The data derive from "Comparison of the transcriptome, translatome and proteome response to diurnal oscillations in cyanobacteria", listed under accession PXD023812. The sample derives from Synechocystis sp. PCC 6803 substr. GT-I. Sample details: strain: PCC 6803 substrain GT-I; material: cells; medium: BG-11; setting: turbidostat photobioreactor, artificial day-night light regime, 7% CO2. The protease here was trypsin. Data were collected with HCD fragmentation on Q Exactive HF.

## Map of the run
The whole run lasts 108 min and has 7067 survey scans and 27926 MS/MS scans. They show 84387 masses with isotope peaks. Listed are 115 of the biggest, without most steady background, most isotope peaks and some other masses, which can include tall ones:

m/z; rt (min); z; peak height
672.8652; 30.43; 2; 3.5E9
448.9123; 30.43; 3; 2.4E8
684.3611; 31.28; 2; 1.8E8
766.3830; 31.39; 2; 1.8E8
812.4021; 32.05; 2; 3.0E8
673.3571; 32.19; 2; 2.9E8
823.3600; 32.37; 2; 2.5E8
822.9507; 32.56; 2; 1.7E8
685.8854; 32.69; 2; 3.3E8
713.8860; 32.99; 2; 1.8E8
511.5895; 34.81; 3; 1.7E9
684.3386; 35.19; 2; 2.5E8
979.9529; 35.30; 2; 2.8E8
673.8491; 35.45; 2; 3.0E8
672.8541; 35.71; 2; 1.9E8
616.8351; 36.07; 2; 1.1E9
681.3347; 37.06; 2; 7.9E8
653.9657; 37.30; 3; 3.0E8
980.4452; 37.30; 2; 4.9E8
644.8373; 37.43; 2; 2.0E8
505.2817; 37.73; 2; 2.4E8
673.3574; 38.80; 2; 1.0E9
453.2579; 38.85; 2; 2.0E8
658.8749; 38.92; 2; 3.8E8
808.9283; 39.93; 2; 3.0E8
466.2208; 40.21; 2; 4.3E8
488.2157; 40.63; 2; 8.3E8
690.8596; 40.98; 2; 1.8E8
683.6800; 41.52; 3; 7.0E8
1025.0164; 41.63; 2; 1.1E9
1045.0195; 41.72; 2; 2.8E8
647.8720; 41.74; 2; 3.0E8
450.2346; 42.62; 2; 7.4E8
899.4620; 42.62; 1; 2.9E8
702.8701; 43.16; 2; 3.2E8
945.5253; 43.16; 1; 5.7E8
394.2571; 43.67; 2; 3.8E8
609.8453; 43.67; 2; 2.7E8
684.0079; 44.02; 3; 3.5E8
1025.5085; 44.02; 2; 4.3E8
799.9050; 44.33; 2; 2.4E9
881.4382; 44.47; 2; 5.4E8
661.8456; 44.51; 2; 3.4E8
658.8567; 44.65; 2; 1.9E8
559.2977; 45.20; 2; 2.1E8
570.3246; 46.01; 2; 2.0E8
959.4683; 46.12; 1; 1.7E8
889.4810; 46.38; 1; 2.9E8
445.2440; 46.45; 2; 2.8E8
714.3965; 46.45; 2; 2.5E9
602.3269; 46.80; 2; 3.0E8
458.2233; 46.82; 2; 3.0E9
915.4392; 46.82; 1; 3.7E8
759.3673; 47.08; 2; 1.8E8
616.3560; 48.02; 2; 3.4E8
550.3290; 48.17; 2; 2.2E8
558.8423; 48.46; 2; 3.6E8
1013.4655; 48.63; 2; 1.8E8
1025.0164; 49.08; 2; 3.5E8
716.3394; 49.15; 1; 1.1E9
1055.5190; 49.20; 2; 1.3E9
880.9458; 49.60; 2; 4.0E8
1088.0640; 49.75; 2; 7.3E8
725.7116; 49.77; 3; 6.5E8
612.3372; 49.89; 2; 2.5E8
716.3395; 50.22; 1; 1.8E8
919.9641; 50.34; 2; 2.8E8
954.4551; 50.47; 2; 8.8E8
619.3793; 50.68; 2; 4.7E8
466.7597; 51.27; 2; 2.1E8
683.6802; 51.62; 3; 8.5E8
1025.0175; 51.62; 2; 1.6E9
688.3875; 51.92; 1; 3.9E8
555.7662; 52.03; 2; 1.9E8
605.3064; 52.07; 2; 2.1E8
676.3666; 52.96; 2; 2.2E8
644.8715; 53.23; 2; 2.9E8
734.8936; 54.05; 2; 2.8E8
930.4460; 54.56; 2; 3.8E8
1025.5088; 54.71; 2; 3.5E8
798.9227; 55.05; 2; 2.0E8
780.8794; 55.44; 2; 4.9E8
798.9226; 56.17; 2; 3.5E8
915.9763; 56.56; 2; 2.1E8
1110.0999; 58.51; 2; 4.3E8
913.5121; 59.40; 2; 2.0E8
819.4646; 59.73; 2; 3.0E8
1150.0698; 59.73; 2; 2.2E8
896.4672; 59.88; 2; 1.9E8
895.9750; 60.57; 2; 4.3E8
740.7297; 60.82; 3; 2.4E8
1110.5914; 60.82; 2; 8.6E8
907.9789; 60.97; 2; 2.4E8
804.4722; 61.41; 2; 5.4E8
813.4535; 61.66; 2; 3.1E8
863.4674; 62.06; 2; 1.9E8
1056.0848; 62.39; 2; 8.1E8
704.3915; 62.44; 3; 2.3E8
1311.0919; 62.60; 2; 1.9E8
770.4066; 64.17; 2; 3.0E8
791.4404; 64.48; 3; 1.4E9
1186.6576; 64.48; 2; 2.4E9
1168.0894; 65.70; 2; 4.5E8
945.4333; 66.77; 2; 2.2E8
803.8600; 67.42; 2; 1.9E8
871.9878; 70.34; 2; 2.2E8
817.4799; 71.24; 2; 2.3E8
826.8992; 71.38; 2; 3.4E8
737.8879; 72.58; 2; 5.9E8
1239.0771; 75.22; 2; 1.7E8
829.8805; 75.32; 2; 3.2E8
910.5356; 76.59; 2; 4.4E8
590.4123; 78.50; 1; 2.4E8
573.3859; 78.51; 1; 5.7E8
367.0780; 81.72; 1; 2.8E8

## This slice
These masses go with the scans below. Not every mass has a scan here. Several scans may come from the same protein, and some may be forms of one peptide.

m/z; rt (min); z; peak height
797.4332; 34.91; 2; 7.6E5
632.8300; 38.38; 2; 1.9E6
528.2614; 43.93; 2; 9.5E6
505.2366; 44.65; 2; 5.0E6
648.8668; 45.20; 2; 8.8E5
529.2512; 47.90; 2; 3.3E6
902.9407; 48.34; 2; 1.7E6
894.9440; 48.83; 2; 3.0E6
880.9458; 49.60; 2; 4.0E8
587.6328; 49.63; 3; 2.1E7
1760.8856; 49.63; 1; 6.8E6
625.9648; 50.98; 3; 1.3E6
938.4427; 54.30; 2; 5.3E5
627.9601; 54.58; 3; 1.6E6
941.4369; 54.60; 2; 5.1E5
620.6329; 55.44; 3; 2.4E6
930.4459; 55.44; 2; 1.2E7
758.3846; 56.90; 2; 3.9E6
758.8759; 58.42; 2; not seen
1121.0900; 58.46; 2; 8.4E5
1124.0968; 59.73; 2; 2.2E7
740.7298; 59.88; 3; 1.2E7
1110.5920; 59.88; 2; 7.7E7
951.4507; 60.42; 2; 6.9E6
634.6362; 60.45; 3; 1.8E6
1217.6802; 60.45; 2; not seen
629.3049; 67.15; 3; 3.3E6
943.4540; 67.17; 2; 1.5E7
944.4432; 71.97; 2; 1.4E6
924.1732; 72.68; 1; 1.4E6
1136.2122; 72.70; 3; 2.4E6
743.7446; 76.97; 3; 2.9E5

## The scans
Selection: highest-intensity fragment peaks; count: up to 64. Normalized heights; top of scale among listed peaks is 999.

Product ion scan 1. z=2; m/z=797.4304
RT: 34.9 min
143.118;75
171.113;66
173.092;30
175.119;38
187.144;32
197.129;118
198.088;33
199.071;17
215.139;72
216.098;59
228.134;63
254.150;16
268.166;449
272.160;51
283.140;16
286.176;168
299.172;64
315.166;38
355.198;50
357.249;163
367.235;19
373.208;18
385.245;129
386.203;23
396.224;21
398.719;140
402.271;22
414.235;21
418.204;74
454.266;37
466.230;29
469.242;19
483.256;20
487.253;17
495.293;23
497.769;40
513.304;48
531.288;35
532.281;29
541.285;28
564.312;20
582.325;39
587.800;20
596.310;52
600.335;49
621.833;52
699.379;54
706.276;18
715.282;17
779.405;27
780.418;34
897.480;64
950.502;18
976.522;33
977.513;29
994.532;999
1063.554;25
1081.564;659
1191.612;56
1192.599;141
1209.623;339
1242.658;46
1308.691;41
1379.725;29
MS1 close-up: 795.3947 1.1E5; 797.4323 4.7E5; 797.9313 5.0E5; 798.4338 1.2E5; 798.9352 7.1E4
Call: LTAVQSPTPPAINER
ID confidence: confident, 99%
Identified fragments:
994.532 y9
1081.564 y10
268.166 b3-H2O
1209.623 y11
286.176 b3
357.249 a4
1192.599 y11-NH3
398.719 y7++
385.245 b4
197.129 b2-H2O
143.118 internal AV-CO
418.204 y3
215.139 b2
171.113 internal AV
897.480 y8
299.172 internal AVQ
228.134 internal VQ
216.098 internal QS
1191.612 y11-H2O
699.379 y6
596.310 y11-H2O++
272.160 internal TAV
600.335 b6
513.304 b5
1308.691 y12
497.769 y9++
582.325 b6-H2O
315.166 internal VQS
175.119 y1
531.288 y4
780.418 b8-H2O
976.522 y9-H2O
198.088 internal QS-H2O
187.144 a2
173.092 internal TA
532.281 y10-H2O++
1379.725 y13
977.513 y9-NH3
541.285 y10++
779.405 y7-NH3
1063.554 y10-H2O
495.293 b5-H2O
386.203 internal AVQS
396.224 internal PAIN
367.235 b4-H2O
254.150 internal TAV-H2O

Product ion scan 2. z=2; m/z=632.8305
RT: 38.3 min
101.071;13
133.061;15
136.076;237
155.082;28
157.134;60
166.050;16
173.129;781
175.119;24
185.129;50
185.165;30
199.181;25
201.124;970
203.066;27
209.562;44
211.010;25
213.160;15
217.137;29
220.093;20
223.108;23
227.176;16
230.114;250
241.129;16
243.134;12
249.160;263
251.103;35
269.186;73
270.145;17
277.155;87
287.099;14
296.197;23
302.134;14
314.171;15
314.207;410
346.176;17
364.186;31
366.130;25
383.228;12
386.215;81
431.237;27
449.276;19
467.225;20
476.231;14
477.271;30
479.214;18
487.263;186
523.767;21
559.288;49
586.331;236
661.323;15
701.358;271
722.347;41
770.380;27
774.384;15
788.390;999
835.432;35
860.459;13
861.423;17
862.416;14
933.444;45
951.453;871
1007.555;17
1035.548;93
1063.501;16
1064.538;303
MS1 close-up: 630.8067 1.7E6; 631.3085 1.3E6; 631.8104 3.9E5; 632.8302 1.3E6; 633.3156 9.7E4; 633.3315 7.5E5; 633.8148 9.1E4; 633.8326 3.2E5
Call: SLLYSDVTRPGG
ID confidence: confident, 99%
Identified fragments:
788.390 y8
201.124 b2
951.453 y9
173.129 a2
314.207 b3
1064.538 y10
701.358 y7
249.160 internal LY-CO
230.114 y3
136.076 immonium Y
586.331 y6
487.263 y5
1035.548 b9
277.155 internal LY
386.215 y4
933.444 y9-H2O
251.103 internal YS
364.186 internal LYS
477.271 b4
155.082 internal PG
770.380 y8-H2O
203.066 internal SD
366.130 internal YSD
199.181 internal LL-CO
296.197 b3-H2O
223.108 internal YS-CO
523.767 y10-H2O++
467.225 y9-H2O++
449.276 a4
479.214 internal LYSD
346.176 internal LYS-H2O
1007.555 a9
227.176 internal LL
133.061 y2
661.323 b6-H2O
302.134 internal SDV
476.231 y9++

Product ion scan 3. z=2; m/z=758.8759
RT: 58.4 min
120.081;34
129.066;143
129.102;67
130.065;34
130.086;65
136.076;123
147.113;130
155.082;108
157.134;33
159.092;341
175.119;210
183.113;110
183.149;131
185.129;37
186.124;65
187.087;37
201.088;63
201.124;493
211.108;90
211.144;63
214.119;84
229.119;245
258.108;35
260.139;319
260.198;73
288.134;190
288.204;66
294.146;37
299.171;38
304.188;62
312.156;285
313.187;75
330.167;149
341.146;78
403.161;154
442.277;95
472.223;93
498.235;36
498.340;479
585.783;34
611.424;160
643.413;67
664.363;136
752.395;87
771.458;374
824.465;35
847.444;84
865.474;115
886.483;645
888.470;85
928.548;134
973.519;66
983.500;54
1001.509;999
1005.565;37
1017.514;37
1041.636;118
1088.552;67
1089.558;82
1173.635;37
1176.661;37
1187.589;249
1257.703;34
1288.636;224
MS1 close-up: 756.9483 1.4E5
Call: EVTWDN(deam)C(cam)LPLLR
ID confidence: confident, 99%
Identified fragments:
1001.509 y8
886.483 y7
201.124 a2
498.340 y4
771.458 y6
159.092 immonium W
260.139 internal TW-CO
312.156 b3-H2O
1187.589 y9
229.119 b2
1288.636 y10
175.119 y1
288.134 internal TW
611.424 y5
403.161 internal TWD
330.167 b3
183.149 internal LP-CO
211.108 b2-H2O
288.204 y2
211.144 internal LP
983.500 y8-H2O
498.235 b4-H2O
585.783 y9-NH3++

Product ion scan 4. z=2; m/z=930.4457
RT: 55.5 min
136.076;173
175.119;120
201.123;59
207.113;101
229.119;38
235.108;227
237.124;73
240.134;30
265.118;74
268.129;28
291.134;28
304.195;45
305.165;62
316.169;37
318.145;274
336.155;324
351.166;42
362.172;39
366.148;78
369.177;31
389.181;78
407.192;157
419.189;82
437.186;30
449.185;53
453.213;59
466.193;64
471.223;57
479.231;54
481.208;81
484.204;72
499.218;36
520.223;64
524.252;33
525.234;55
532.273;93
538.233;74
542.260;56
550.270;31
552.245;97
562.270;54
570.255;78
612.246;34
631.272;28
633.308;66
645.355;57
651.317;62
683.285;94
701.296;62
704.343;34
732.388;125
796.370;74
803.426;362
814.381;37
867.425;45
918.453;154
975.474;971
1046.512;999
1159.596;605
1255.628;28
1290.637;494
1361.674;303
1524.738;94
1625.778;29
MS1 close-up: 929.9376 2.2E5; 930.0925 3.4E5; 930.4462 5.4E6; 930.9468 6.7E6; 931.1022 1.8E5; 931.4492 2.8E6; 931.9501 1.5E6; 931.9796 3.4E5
Call: YATYAMLAGDASILDER
ID confidence: confident, 99%
Identified fragments:
1046.512 y10
975.474 y9
1159.596 y11
1290.637 y12
803.426 y7
336.155 b3
1361.674 y13
318.145 b3-H2O
235.108 b2
136.076 immonium Y
407.192 internal ATYA
918.453 y8
732.388 y6
175.119 y1
207.113 a2
552.245 b5-H2O
683.285 b6-H2O
1524.738 y14
532.273 y4
419.189 y3
481.208 b4-H2O
570.255 b5
366.148 internal YAM
796.370 b7-H2O
265.118 internal TY
237.124 internal TY-CO
701.296 b6
201.123 internal SI
645.355 y5
471.223 a4
542.260 a5
479.231 y9-H2O++
229.119 internal LD
316.169 internal AML
814.381 b7
499.218 b4
1625.778 y15

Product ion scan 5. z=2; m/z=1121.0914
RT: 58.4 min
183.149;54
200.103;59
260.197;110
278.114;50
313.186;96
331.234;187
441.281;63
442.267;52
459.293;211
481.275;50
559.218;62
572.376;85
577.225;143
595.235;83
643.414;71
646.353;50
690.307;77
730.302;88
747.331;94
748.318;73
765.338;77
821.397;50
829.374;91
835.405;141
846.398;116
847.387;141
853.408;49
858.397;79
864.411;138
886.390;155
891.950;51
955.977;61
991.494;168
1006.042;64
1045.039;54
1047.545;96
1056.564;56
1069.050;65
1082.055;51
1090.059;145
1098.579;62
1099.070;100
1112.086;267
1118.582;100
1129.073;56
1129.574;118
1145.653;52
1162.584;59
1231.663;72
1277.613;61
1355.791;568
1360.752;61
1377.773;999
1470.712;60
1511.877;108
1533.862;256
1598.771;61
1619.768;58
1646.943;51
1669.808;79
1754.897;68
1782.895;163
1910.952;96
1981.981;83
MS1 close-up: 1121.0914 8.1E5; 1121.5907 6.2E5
Call: no confident match

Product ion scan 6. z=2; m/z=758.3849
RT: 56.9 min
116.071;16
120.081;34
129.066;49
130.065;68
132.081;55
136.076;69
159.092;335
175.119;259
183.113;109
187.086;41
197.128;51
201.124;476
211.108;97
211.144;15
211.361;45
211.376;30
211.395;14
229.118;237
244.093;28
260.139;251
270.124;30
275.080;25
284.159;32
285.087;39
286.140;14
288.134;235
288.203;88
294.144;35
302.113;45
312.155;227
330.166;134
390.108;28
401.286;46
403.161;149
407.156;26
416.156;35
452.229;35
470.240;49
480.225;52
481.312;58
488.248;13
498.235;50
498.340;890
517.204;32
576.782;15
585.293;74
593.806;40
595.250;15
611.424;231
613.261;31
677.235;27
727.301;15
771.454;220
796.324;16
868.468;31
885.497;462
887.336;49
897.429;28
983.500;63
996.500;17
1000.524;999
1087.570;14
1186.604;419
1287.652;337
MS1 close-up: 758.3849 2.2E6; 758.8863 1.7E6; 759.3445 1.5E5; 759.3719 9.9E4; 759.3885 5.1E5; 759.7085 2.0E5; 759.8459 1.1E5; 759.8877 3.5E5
Compared with scan 3, the neutral mass is about 0.98 Da lighter. Recurring here: scan 3's b2, b3, y1, y2, y4, y5 and y6. Shifted by that mass: scan 3's y7 to 885.497, y8 to 1000.524, y9 to 1186.604, y10 to 1287.652.
Call: EVTWDNC(cam)LPLLR
ID confidence: confident, 99%
Identified fragments:
1000.524 y8
498.340 y4
201.124 a2
885.497 y7
1186.604 y9
1287.652 y10
159.092 immonium W
175.119 y1
260.139 internal TW-CO
229.118 b2
288.134 internal TW
611.424 y5
312.155 b3-H2O
771.454 y6
403.161 internal TWD
330.166 b3
211.108 b2-H2O
288.203 y2
585.293 y9-NH3++
983.500 y8-NH3
481.312 y4-NH3
498.235 b4-H2O
887.336 b7-H2O
401.286 y3
302.113 internal WD
593.806 y9++
416.156 internal WDN
517.204 internal TWDN
613.261 b5-H2O
868.468 y7-NH3
270.124 internal TW-H2O
390.108 internal DNC(cam)
275.080 internal NC(cam)
727.301 b6-H2O
211.144 internal LP

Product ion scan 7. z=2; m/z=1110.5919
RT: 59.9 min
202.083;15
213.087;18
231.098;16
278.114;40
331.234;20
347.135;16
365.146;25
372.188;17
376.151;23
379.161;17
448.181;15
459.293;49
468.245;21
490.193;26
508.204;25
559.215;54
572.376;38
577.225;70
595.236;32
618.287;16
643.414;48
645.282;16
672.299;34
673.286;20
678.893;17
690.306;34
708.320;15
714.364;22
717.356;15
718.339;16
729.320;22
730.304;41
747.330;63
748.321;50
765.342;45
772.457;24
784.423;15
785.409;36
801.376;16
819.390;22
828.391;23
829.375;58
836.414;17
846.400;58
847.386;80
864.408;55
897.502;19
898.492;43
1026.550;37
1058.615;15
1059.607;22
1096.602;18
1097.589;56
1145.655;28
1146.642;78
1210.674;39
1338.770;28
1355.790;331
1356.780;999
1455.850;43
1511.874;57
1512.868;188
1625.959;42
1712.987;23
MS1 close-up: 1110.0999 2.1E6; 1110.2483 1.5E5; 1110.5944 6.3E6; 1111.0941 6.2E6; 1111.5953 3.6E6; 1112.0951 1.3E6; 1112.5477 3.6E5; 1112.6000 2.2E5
Call: ETYNSLGVPISSTVQ(deam)AIQAIK
ID confidence: confident, 99%
Identified fragments:
1356.780 y13
1512.868 y15
847.386 b8-NH3
1146.642 y11
577.225 b5-H2O
747.330 b7-H2O
846.400 b8-H2O
864.408 b8
748.321 b7-NH3
459.293 y4
643.414 y6
765.342 b7
1455.850 y14
1625.959 y16
278.114 internal YN
572.376 y5
690.306 b6-H2O
595.236 b5
1338.770 y13-H2O
490.193 b4-H2O
508.204 b4
365.146 internal YNS
772.457 y7
1712.987 y17
376.151 b3-H2O
1059.607 y10
331.234 y3
213.087 b2-H2O
372.188 internal NSLG
678.893 y13++
836.414 a8
379.161 internal TYN
347.135 internal YNS-H2O
231.098 b2
708.320 b6
202.083 internal NS

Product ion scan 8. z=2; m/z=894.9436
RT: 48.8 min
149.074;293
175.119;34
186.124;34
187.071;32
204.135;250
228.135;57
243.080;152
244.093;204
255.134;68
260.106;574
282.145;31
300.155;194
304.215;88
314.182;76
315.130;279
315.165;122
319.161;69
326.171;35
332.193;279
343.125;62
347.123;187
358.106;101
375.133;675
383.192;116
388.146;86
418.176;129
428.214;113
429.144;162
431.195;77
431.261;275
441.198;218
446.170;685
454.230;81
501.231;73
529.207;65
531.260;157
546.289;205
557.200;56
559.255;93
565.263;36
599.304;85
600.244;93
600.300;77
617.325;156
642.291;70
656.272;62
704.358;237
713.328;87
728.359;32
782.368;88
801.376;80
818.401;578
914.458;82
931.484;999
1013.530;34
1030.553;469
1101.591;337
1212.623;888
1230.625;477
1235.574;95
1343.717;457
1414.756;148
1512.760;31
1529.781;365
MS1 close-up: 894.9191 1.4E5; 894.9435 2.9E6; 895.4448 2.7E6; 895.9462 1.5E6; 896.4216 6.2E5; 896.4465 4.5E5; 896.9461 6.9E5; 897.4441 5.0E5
Call: MQDAIT(fo)AVINSADVQGK
ID confidence: fairly confident, 90%
Identified fragments:
931.484 y9
1212.623 y12-H2O
446.170 b4
375.133 b3
818.401 y8
260.106 b2
1230.625 y12
1030.553 y10
1343.717 y13
1529.781 y15
1101.591 y11
315.130 internal QDA
332.193 y3
431.261 y4
204.135 y2
704.358 y7
546.289 y5
244.093 internal QD
300.155 internal DAI
429.144 b4-NH3
531.260 a5
617.325 y6
243.080 b2-NH3
1414.756 y14
418.176 a4
315.165 y3-NH3
428.214 internal QDAI
358.106 b3-NH3
559.255 b5
388.146 internal NSAD
914.458 y9-NH3
801.376 y8-NH3
600.300 y6-NH3
314.182 y3-H2O
228.135 internal IN
1013.530 y10-NH3
186.124 y2-H2O
187.071 internal DA
1512.760 y15-NH3

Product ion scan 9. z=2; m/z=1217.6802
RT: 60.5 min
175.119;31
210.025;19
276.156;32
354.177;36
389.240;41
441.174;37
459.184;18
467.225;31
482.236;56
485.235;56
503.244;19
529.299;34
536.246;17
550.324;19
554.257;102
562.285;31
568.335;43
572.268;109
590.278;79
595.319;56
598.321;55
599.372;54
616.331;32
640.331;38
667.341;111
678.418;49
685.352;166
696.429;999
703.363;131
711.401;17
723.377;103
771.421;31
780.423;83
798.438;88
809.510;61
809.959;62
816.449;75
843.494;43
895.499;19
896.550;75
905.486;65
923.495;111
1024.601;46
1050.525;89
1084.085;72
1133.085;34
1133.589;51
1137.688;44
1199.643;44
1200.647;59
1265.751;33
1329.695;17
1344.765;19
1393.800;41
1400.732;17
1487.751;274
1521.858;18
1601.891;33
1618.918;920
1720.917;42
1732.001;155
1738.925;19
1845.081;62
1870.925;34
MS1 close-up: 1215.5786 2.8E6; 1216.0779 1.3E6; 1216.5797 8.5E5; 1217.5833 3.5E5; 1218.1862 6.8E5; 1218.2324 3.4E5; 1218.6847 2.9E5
Call: SSAGSSLLLPQQQLQSLPPLLEK
ID confidence: confident, 99%
Identified fragments:
696.429 y6
1618.918 y14
685.352 b8-H2O
1732.001 y15
703.363 b8
572.268 b7-H2O
723.377 internal PQQQLQ
798.438 b9-H2O
590.278 b7
816.449 b9
896.550 y8
809.959 y14++
1845.081 y16
809.510 y7
482.236 internal PQQQ
595.319 internal PQQQL
599.372 y5
678.418 y6-H2O
1024.601 y9
1137.688 y10
1720.917 b17-H2O
1393.800 y12
389.240 y3
354.177 internal PQQ
1601.891 y14-NH3
1265.751 y11
276.156 y2
562.285 a7
895.499 b10-H2O
550.324 internal PPLLE
1738.925 b17
459.184 b6-H2O
1521.858 y13

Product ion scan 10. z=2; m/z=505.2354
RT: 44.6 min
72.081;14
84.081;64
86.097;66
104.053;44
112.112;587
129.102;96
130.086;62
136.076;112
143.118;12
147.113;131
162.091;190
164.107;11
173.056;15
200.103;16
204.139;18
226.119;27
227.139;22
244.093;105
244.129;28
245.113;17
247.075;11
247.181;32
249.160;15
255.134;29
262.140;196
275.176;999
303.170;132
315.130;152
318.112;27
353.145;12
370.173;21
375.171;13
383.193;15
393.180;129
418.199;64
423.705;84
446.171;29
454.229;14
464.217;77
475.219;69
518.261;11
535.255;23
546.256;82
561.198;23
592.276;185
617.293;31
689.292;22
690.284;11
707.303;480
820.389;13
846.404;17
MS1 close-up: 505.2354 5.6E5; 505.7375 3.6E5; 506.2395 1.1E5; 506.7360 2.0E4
Call: (+26)-YLDGAAMDK
ID confidence: leaning, 80%
Identified fragments:
275.176 a2
707.303 y7
262.140 y2
162.091 a1
592.276 y6
315.130 internal DGAA
303.170 b2
147.113 y1
393.180 y3
136.076 immonium Y
244.093 internal DGA
129.102 y1-H2O
546.256 b5
464.217 y4
475.219 b4
86.097 immonium L/I
84.081 immonium K-NH3
418.199 b3
130.086 y1-NH3
104.053 immonium M
617.293 b6
244.129 y2-H2O
318.112 internal AMD
535.255 y5
689.292 y7-H2O
245.113 y2-NH3
200.103 internal GAA
173.056 internal DG
375.171 y3-H2O
820.389 y8
518.261 a5
247.075 internal MD

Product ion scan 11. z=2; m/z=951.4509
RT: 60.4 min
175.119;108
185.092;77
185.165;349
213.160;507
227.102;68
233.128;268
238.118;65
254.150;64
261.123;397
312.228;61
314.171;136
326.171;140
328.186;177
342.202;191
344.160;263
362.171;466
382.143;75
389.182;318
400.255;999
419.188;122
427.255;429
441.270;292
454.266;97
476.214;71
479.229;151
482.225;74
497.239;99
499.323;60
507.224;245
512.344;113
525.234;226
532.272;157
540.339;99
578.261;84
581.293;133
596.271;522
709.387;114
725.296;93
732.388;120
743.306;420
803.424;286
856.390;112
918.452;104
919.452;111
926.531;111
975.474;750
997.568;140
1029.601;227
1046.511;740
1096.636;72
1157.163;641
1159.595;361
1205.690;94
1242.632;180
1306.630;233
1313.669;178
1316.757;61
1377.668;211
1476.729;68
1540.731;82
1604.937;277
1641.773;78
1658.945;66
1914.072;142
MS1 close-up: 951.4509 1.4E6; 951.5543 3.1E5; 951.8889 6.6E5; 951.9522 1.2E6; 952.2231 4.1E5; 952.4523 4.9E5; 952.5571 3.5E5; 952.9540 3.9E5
Relative to scan 4, this peptide measures about 42.01 Da heavier. Recurring here: scan 4's y3, y4, y6, y7, y8, y9, y10 and y11. Shifted by that mass: that scan's b6 to 743.306, b7 to 856.390.
Call: (+26)-YATYAM(ox)LAGDASILDER
ID confidence: fairly confident, 85%
Identified fragments:
975.474 y9
1046.511 y10
596.271 b5
362.171 b3
743.306 b6
261.123 b2
1159.595 y11
803.424 y7
233.128 a2
344.160 b3-H2O
507.224 b4-H2O
1306.630 y12
525.234 b4
1377.668 y13
342.202 internal ILD
1242.632 y12-CH4SO
1313.669 y13-CH4SO
532.272 y4
419.188 y3
732.388 y6
856.390 b7
919.452 precursor-CH4SO++
175.119 y1
918.452 y8
497.239 a4
725.296 b6-H2O
578.261 b5-H2O
1540.731 y14
1641.773 y15
382.143 internal YAM(ox)
1476.729 y14-CH4SO

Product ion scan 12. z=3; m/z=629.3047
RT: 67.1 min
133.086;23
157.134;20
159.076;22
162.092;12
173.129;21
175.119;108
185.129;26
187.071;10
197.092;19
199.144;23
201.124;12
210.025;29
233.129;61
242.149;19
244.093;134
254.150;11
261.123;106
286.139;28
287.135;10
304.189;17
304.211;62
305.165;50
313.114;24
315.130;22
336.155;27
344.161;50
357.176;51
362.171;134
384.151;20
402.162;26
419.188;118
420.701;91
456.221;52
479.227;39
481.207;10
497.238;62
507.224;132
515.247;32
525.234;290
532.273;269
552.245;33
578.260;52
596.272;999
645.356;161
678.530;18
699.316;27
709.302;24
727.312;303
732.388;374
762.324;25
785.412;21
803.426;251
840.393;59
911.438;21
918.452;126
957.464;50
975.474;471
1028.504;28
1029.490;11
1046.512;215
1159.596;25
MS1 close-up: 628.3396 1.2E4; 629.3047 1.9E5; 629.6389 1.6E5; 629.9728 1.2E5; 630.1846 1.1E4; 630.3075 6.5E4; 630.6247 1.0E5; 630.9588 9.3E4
Relative to scan 11, this peptide measures about 15.99 Da lighter. Recurring here: that scan's y3, y4, y6, y7, y8, y9, y10 and y11. Shifted by that mass: scan 11's b6 to 727.312, b7 to 840.393.
Call: (+26)-YATYAMLAGDASILDER
ID confidence: fairly confident, 85%
Identified fragments:
596.272 b5
975.474 y9
732.388 y6
727.312 b6
525.234 b4
532.273 y4
803.426 y7
1046.512 y10
645.356 y5
244.093 internal AGD
362.171 b3
507.224 b4-H2O
918.452 y8
419.188 y3
175.119 y1
261.123 b2
497.238 a4
233.129 a2
840.393 b7
578.260 b5-H2O
357.176 internal LAGD
344.161 b3-H2O
957.464 y9-H2O
515.247 y4-NH3
1028.504 y10-H2O
336.155 internal ATY
699.316 a6
185.129 internal LA
402.162 y3-NH3
1159.596 y11
709.302 b6-H2O
315.130 internal AGDA
159.076 internal AS
911.438 b8
785.412 y7-H2O
173.129 internal SI-CO
157.134 internal LA-CO
242.149 internal LAG
201.124 internal SI
162.092 a1
1029.490 y10-NH3
187.071 internal DA
287.135 y2-NH3

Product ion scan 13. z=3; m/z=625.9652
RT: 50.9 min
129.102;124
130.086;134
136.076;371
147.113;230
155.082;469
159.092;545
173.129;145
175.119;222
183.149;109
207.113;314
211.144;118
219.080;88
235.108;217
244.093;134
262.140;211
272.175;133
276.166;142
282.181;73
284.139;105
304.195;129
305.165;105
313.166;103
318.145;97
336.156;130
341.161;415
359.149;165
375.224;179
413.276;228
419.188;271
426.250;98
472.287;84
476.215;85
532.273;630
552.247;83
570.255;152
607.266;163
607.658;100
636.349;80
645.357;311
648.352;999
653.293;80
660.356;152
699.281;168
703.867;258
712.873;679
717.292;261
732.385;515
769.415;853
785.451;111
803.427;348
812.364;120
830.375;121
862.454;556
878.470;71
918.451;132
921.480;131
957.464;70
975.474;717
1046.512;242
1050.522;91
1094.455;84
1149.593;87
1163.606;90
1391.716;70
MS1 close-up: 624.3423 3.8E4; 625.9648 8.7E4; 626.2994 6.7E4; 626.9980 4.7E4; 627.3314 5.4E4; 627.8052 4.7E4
Compared with scan 4, the neutral mass is about 16.00 Da heavier. Recurring here: that scan's y3, y4, y5, y6, y7, y8, y9 and y10. Moved by the same mass: that scan's b6 to 717.292, b7 to 830.375.
Call: YATYAM(ox)LAGDASILDER
ID confidence: confident, 99%
Identified fragments:
975.474 y9
532.273 y4
732.385 y6
136.076 immonium Y
803.427 y7
207.113 a2
645.357 y5
419.188 y3
717.292 b6
1046.512 y10
175.119 y1
235.108 b2
699.281 b6-H2O
570.255 b5
244.093 internal AGD
918.451 y8
336.156 b3
830.375 b7
812.364 b7-H2O
318.145 b3-H2O
552.247 b5-H2O
653.293 b6-CH4SO
957.464 y9-H2O

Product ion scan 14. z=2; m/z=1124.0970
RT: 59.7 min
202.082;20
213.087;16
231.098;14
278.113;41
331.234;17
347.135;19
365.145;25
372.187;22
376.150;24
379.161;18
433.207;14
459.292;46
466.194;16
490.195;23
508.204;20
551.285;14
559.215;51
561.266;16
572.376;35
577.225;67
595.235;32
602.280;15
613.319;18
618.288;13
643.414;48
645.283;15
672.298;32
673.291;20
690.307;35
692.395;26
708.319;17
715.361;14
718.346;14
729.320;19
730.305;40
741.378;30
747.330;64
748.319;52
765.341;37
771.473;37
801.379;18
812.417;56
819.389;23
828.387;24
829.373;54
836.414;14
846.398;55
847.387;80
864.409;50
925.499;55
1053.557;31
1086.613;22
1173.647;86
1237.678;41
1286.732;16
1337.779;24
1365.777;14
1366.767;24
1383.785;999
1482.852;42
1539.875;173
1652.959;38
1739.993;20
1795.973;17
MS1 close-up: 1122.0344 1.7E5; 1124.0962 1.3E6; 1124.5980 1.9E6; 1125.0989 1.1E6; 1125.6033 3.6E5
Relative to scan 7, this peptide measures about 27.01 Da heavier. Shared peaks include scan 7's b5, b6, b7, b8, y3, y4, y5 and y6. Moved by the same mass, divided by the ion's charge: that scan's y10 to 1086.613, y11 to 1173.647, y13 to 1383.785, y13++ to 692.395, y14 to 1482.852.
Call: ETYNSLGVPISS(fo)TVQAIQAIK
ID confidence: tentative, 50%
Other candidates: ETYNSLGVPISST(fo)VQAIQAIK, doubtful, 35%
The site of the modification is ambiguous.
Identified fragments (first sequence):
1383.785 y13
1539.875 y15
1173.647 y11
847.387 b8-NH3
577.225 b5-H2O
747.330 b7-H2O
846.398 b8-H2O
748.319 b7-NH3
864.409 b8
643.414 y6
459.292 y4
1482.852 y14
278.113 internal YN
1652.959 y16
771.473 y7
765.341 b7
572.376 y5
690.307 b6-H2O
595.235 b5
692.395 y13++
365.145 internal YNS
376.150 b3-H2O
1366.767 y13-NH3
490.195 b4-H2O
372.187 internal NSLG
1086.613 y10
508.204 b4
1739.993 y17
202.082 internal NS
347.135 internal YNS-H2O
613.319 internal PISS(fo)TV
379.161 internal TYN
331.234 y3
708.319 b6
466.194 internal TYNS
213.087 b2-H2O
1286.732 y12
231.098 b2
836.414 a8
1365.777 y13-H2O

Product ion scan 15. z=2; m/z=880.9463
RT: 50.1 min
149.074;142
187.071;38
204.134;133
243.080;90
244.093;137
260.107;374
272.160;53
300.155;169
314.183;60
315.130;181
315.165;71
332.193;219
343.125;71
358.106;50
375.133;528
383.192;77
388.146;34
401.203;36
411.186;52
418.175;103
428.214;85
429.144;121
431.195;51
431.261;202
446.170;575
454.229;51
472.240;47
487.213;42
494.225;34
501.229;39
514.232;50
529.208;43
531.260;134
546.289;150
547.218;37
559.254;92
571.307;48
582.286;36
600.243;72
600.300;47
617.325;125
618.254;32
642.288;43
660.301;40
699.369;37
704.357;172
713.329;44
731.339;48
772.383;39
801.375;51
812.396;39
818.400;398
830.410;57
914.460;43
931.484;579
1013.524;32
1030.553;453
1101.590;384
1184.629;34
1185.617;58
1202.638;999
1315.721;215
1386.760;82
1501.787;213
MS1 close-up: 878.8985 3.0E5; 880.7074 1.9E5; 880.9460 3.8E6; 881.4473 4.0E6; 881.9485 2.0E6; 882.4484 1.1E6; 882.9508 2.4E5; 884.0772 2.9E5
Compared with scan 8, the neutral mass is about 27.99 Da lighter. Shared peaks include that scan's y4, y5, y6, y7, y8, y9, y10 and y11. Moved by the same mass: scan 8's y12 to 1202.638, y13 to 1315.721, y14 to 1386.760, y15 to 1501.787.
Call: MQDAITAVINSADVQGK
ID confidence: confident, 99%
Identified fragments:
1202.638 y12
931.484 y9
446.170 b4
375.133 b3
1030.553 y10
818.400 y8
1101.590 y11
260.107 b2
332.193 y3
1315.721 y13
1501.787 y15
431.261 y4
315.130 internal QDA
704.357 y7
300.155 internal DAI
546.289 y5
244.093 internal QD
531.260 a5
204.134 y2
617.325 y6
429.144 b4-NH3
418.175 a4
559.254 b5
243.080 b2-NH3
428.214 internal QDAI
1386.760 y14
315.165 y3-NH3
314.183 y3-H2O
1185.617 y12-NH3
830.410 b8
272.160 internal TAV
801.375 y8-NH3
358.106 b3-NH3
731.339 b7
600.300 y6-NH3
713.329 b7-H2O
642.288 b6-H2O
914.460 y9-NH3
660.301 b6
812.396 b8-H2O
187.071 internal DA
401.203 internal DAIT
388.146 internal NSAD
1184.629 y12-H2O
1013.524 y10-NH3

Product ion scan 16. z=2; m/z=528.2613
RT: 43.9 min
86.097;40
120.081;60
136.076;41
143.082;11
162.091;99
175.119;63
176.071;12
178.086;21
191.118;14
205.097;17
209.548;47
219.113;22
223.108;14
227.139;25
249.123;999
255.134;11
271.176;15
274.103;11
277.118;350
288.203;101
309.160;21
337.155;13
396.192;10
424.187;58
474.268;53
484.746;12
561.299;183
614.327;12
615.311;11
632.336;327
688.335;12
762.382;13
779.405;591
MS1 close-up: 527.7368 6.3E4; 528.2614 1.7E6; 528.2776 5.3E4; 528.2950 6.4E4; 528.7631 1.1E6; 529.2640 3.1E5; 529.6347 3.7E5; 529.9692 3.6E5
Call: (+26)-SYFASGELR
ID confidence: tentative, 55%
Identified fragments:
249.123 a2
779.405 y7
277.118 b2
632.336 y6
561.299 y5
288.203 y2
175.119 y1
120.081 immonium F
424.187 b3
474.268 y4
136.076 immonium Y
86.097 immonium L/I
219.113 internal FA
271.176 y2-NH3
191.118 internal FA-CO
762.382 y7-NH3
614.327 y6-H2O
274.103 internal SGE
615.311 y6-NH3
396.192 a3

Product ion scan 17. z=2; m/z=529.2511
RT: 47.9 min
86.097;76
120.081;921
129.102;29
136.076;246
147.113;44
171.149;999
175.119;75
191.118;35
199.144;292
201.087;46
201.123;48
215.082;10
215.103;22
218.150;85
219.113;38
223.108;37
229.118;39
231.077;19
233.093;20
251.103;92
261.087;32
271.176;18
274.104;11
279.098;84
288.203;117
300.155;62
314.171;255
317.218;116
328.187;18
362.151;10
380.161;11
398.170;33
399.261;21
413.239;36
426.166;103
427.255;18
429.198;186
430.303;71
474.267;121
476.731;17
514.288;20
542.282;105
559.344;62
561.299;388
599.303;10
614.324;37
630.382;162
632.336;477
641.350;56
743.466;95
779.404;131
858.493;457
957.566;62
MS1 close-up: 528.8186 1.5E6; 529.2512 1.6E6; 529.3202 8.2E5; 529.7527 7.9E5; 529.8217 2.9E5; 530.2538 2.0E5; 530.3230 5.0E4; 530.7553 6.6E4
Call: (fo)-SYFASGELR
ID confidence: leaning, 65%
Other candidates: S(fo)YFASGELR, doubtful, 20%
The site of the modification is ambiguous.
Identified fragments (first sequence):
120.081 immonium F
632.336 y6
561.299 y5
136.076 immonium Y
779.404 y7
474.267 y4
288.203 y2
426.166 b3
251.103 a2
279.098 b2
86.097 immonium L/I
175.119 y1
300.155 internal GEL
219.113 internal FA
614.324 y6-H2O
191.118 internal FA-CO
398.170 a3
261.087 b2-H2O
271.176 y2-NH3
274.104 internal SGE

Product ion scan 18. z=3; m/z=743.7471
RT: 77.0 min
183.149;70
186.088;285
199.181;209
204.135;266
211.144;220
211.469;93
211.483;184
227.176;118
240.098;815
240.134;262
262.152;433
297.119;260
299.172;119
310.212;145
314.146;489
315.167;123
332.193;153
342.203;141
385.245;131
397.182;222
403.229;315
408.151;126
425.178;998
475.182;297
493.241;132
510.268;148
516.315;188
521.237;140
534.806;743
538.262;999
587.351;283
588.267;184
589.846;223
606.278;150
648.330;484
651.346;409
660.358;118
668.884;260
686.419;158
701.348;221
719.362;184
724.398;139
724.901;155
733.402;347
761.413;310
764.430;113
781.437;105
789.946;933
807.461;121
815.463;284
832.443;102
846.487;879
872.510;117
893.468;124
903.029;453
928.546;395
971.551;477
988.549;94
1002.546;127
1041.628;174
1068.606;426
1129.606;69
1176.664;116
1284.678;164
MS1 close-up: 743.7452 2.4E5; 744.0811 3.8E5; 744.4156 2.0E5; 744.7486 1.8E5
Call: (pyro)-QQGQLLLEGTHLLEVALAQGK
ID confidence: confident, 99%
Identified fragments:
538.262 b5
425.178 b4
789.946 y15++
846.487 y16++
240.098 b2
314.146 internal QGQ
903.029 y17++
651.346 b6
928.546 y9
733.402 y14++
403.229 y4
186.088 internal QG
815.463 y8
587.351 y6
204.135 y2
297.119 b3
668.884 y13++
589.846 y11++
397.182 a4
199.181 internal LL-CO
516.315 y5
1041.628 y10
686.419 y7
724.901 y14-H2O++ isotope
332.193 y3
510.268 a5
342.203 internal LEV
521.237 b5-NH3
724.398 y14-H2O++
408.151 b4-NH3
893.468 b8
315.167 y3-NH3
299.172 internal GQL
227.176 internal LL
764.430 b7
781.437 y15-NH3++

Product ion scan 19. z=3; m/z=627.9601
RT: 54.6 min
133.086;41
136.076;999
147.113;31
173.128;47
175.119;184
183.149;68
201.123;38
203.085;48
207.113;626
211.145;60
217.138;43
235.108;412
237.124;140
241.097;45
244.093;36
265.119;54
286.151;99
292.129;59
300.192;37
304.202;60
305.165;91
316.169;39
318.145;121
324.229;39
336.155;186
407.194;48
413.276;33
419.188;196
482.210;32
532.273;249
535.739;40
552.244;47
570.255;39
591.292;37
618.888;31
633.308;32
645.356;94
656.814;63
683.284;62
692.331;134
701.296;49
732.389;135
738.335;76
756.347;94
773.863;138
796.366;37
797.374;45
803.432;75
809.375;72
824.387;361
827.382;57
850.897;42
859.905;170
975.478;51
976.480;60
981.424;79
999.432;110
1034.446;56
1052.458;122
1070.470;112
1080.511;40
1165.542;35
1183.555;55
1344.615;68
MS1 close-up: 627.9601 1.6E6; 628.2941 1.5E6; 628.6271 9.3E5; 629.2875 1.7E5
Compared with scan 4, the neutral mass is about 21.98 Da heavier. Shared peaks include scan 4's b5, b6, y1, y3, y4, y5, y6 and y7.
Call: YATYAMLAGDASILDER plus a sodium ion in place of a proton (+21.982 Da), site not determined
ID confidence: fairly confident, 90%
Identified fragments:
136.076 immonium Y
207.113 a2
235.108 b2
824.387 y15++
532.273 y4
419.188 y3
336.155 b3
175.119 y1
859.905 y16++
237.124 internal TY-CO
773.863 y14++
732.389 y6
692.331 y13++
318.145 b3-H2O
286.151 y2-H2O
645.356 y5
803.432 y7
656.814 y12++
683.284 b6-H2O
265.119 internal TY
701.296 b6
203.085 internal AM
407.194 internal ATYA
173.128 internal SI-CO
552.244 b5-H2O
850.897 y16-H2O++
316.169 internal AML
570.255 b5
201.123 internal SI
796.366 b7-H2O
591.292 y11++

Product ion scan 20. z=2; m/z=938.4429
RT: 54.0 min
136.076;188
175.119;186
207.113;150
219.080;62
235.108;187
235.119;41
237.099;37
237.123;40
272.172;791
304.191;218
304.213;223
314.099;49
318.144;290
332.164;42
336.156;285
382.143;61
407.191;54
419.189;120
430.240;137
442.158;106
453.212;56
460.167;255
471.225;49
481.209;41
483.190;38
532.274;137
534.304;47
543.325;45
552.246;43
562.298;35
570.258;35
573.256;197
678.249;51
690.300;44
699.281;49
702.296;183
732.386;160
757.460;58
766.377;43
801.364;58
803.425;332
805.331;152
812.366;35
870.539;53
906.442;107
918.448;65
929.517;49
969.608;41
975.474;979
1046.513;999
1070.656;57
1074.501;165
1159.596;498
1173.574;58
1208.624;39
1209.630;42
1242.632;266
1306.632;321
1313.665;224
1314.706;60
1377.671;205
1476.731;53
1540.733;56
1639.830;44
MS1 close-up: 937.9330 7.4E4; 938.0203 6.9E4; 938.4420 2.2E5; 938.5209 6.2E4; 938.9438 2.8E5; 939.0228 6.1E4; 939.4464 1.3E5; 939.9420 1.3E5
Same neutral mass as scan 13, in a different charge state, but 3 min later. Shared peaks include that scan's y1, y3, y4, y6, y7, y8, y9 and y10.
Call: YATYAM(ox)LAGDASILDER
ID confidence: confident, 99%
Identified fragments:
1046.513 y10
975.474 y9
1159.596 y11
803.425 y7
1306.632 y12
318.144 b3-H2O
336.156 b3
1242.632 y12-CH4SO
1313.665 y13-CH4SO
1377.671 y13
136.076 immonium Y
235.108 b2
175.119 y1
732.386 y6
207.113 a2
532.274 y4
419.189 y3
906.442 precursor-CH4SO++
918.448 y8
219.080 internal AM(ox)
382.143 internal YAM(ox)
1540.733 y14
407.191 internal ATYA
1476.731 y14-CH4SO
699.281 b6-H2O
766.377 b7-CH4SO
552.246 b5-H2O
332.164 internal AM(ox)L
481.209 b4-H2O
483.190 internal TYAM(ox)
570.258 b5
812.366 b7-H2O

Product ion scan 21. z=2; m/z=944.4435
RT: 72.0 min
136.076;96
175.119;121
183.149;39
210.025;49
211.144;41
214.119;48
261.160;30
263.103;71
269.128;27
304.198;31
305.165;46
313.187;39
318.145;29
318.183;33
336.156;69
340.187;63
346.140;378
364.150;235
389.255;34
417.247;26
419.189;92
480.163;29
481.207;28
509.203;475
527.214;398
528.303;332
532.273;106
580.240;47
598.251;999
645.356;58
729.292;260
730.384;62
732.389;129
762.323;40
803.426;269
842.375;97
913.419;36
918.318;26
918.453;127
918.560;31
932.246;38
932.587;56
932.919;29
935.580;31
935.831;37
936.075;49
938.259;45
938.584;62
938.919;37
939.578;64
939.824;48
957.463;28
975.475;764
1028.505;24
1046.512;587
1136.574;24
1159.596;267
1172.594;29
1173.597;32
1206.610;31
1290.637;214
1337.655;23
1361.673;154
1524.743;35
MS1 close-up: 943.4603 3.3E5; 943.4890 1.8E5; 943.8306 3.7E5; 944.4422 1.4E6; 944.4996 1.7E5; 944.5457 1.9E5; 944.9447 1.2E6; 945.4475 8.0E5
Relative to scan 4, the neutral mass is about 28.00 Da heavier. Shared peaks include scan 4's y7, y8, y9, y10, y11, y12, y13 and y14. Shifted by that mass: that scan's b2 to 263.103, b3 to 364.150, b4 to 527.214, b5 to 598.251, b6 to 729.292.
Call: (fo)-YATYAMLAGDASILDER
ID confidence: fairly confident, 90%
Identified fragments:
598.251 b5
975.475 y9
1046.512 y10
509.203 b4-H2O
527.214 b4
346.140 b3-H2O
803.426 y7
1159.596 y11
729.292 b6
364.150 b3
1290.637 y12
1361.673 y13
732.389 y6
918.453 y8
175.119 y1
532.273 y4
842.375 b7
136.076 immonium Y
419.189 y3
263.103 b2
336.156 a3
645.356 y5
580.240 b5-H2O
913.419 b8
1524.743 y14
957.463 y9-H2O
1028.505 y10-H2O

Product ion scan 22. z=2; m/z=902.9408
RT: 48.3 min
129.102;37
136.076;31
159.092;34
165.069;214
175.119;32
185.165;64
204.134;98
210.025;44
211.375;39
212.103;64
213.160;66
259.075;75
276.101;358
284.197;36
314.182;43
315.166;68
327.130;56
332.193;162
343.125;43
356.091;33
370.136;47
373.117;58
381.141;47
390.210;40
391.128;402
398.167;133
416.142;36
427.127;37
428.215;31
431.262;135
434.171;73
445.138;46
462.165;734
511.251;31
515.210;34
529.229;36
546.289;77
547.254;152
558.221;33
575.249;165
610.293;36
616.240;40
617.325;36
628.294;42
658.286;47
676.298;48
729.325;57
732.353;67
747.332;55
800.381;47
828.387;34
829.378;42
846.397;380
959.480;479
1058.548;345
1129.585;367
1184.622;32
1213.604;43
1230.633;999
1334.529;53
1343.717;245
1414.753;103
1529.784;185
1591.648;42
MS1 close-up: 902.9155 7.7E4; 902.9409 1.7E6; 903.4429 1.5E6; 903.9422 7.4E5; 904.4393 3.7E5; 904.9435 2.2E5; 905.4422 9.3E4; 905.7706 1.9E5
Against scan 8, the neutral mass is about 15.99 Da heavier. The peaks in common include scan 8's y3, y4, y5, y6, y12, y13, y14 and y15. Shifted by that mass: scan 8's b2 to 276.101, b3 to 391.128, b4 to 462.165, b5 to 575.249.
Call: M(ox)QDAITAVINS(fo)ADVQGK
ID confidence: fairly confident, 90%
Identified fragments:
1230.633 y12
462.165 b4
959.480 b9
391.128 b3
846.397 b8
1129.585 y11
276.101 b2
1058.548 y10
1343.717 y13
1529.784 y15
575.249 b5
332.193 y3
547.254 a5
431.262 y4
398.167 b4-CH4SO
1414.753 y14
204.134 y2
546.289 y5
259.075 b2-NH3
434.171 a4
315.166 y3-NH3
732.353 y7
213.160 internal VI
185.165 internal VI-CO
212.103 b2-CH4SO
373.117 b3-H2O
729.325 b7-H2O
327.130 b3-CH4SO
747.332 b7
676.298 b6
658.286 b6-H2O
445.138 b4-NH3
314.182 y3-H2O
1213.604 y12-NH3
829.378 b8-NH3
129.102 y1-H2O
416.142 internal NS(fo)AD
284.197 internal AVI
617.325 y6
828.387 b8-H2O
558.221 b5-NH3
511.251 b5-CH4SO
428.215 internal QDAI

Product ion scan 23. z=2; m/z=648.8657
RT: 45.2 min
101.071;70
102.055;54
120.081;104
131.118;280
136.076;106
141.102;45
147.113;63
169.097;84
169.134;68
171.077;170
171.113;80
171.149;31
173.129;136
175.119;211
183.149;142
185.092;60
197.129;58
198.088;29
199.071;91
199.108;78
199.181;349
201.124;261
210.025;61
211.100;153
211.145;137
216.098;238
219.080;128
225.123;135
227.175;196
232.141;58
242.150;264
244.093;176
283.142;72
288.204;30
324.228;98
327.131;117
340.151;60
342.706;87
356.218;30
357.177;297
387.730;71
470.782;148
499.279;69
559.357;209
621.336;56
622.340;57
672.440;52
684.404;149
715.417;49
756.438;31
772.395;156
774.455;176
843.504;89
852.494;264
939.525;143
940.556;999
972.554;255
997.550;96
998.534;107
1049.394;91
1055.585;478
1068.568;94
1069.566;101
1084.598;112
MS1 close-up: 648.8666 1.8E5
Call: LQDPGNLGTILR
ID confidence: confident, 99%
Identified fragments:
940.556 y9
1055.585 y10
357.177 b3
242.150 b2
175.119 y1
559.357 y5
470.782 y9++
225.123 b2-NH3
843.504 y8
101.071 immonium Q
340.151 b3-NH3
672.440 y6
288.204 y2

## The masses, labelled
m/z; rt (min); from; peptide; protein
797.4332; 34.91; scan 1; LTAVQSPTPPAINER; Slr1505 protein (P73943)
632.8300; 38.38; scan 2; SLLYSDVTRPGG; apcB
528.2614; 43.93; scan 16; (+26)-SYFASGELR (uncertain); apcB, if the peptide is right
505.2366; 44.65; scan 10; (+26)-YLDGAAMDK (uncertain); apcB, if the peptide is right
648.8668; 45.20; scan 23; LQDPGNLGTILR; slr1673
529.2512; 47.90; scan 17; (fo)-SYFASGELR (site uncertain); apcB
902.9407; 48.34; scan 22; M(ox)QDAITAVINS(fo)ADVQGK; apcB
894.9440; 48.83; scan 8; MQDAIT(fo)AVINSADVQGK; apcB
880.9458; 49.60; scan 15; MQDAITAVINSADVQGK; apcB
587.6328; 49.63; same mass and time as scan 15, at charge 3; MQDAITAVINSADVQGK; apcB
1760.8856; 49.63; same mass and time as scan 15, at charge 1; MQDAITAVINSADVQGK; apcB
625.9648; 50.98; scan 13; YATYAM(ox)LAGDASILDER; apcB
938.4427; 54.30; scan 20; YATYAM(ox)LAGDASILDER; apcB
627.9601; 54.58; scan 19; YATYAMLAGDASILDER plus a sodium ion in place of a proton (+21.982 Da), site not determined; apcB
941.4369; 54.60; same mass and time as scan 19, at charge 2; YATYAMLAGDASILDER + a sodium ion in place of a proton (+21.982 Da) (site open); apcB
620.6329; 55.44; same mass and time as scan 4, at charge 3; YATYAMLAGDASILDER; apcB
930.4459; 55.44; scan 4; YATYAMLAGDASILDER; apcB
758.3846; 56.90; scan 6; EVTWDNC(cam)LPLLR; Slr1505 protein (P73943)
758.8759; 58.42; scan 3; EVTWDN(deam)C(cam)LPLLR; Slr1505 protein (P73943)
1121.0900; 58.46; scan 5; unlabelled; -
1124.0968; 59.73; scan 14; ETYNSLGVPISS(fo)TVQAIQAIK (site uncertain); apcB
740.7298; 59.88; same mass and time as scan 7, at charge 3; ETYNSLGVPISSTVQ(deam)AIQAIK; apcB
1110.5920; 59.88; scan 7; ETYNSLGVPISSTVQ(deam)AIQAIK; apcB
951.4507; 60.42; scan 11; (+26)-YATYAM(ox)LAGDASILDER; apcB
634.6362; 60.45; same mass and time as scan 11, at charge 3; (+26)-YATYAM(ox)LAGDASILDER; apcB
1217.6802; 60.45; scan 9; SSAGSSLLLPQQQLQSLPPLLEK; slr1673
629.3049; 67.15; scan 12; (+26)-YATYAMLAGDASILDER; apcB
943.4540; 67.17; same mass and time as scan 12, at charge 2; (+26)-YATYAMLAGDASILDER; apcB
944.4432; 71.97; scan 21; (fo)-YATYAMLAGDASILDER; apcB
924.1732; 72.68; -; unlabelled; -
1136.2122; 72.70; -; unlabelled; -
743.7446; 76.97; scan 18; (pyro)-QQGQLLLEGTHLLEVALAQGK; slr1673

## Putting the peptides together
- Scans 1, 3 and 6: 2 peptides of Slr1505 protein (slr1505, P73943). These scans cover residues 139-150 and 156-170 of its 198 residues.
- Scans 2, 4, 7, 8, 11, 12, 13, 14, 15, 17, 19, 20, 21 and 22: 5 peptides of Allophycocyanin beta chain (apcB, Q01952). These scans cover residues 1-17, 29-37, 59-70, 91-107 and 114-134 of its 161 residues. Scans 10 and 16 may belong here too.
- Scans 9, 18 and 23: 3 peptides of Uncharacterized tRNA/rRNA methyltransferase slr1673 (slr1673, P74261). These scans cover residues 33-53, 128-139 and 166-188 of its 274 residues.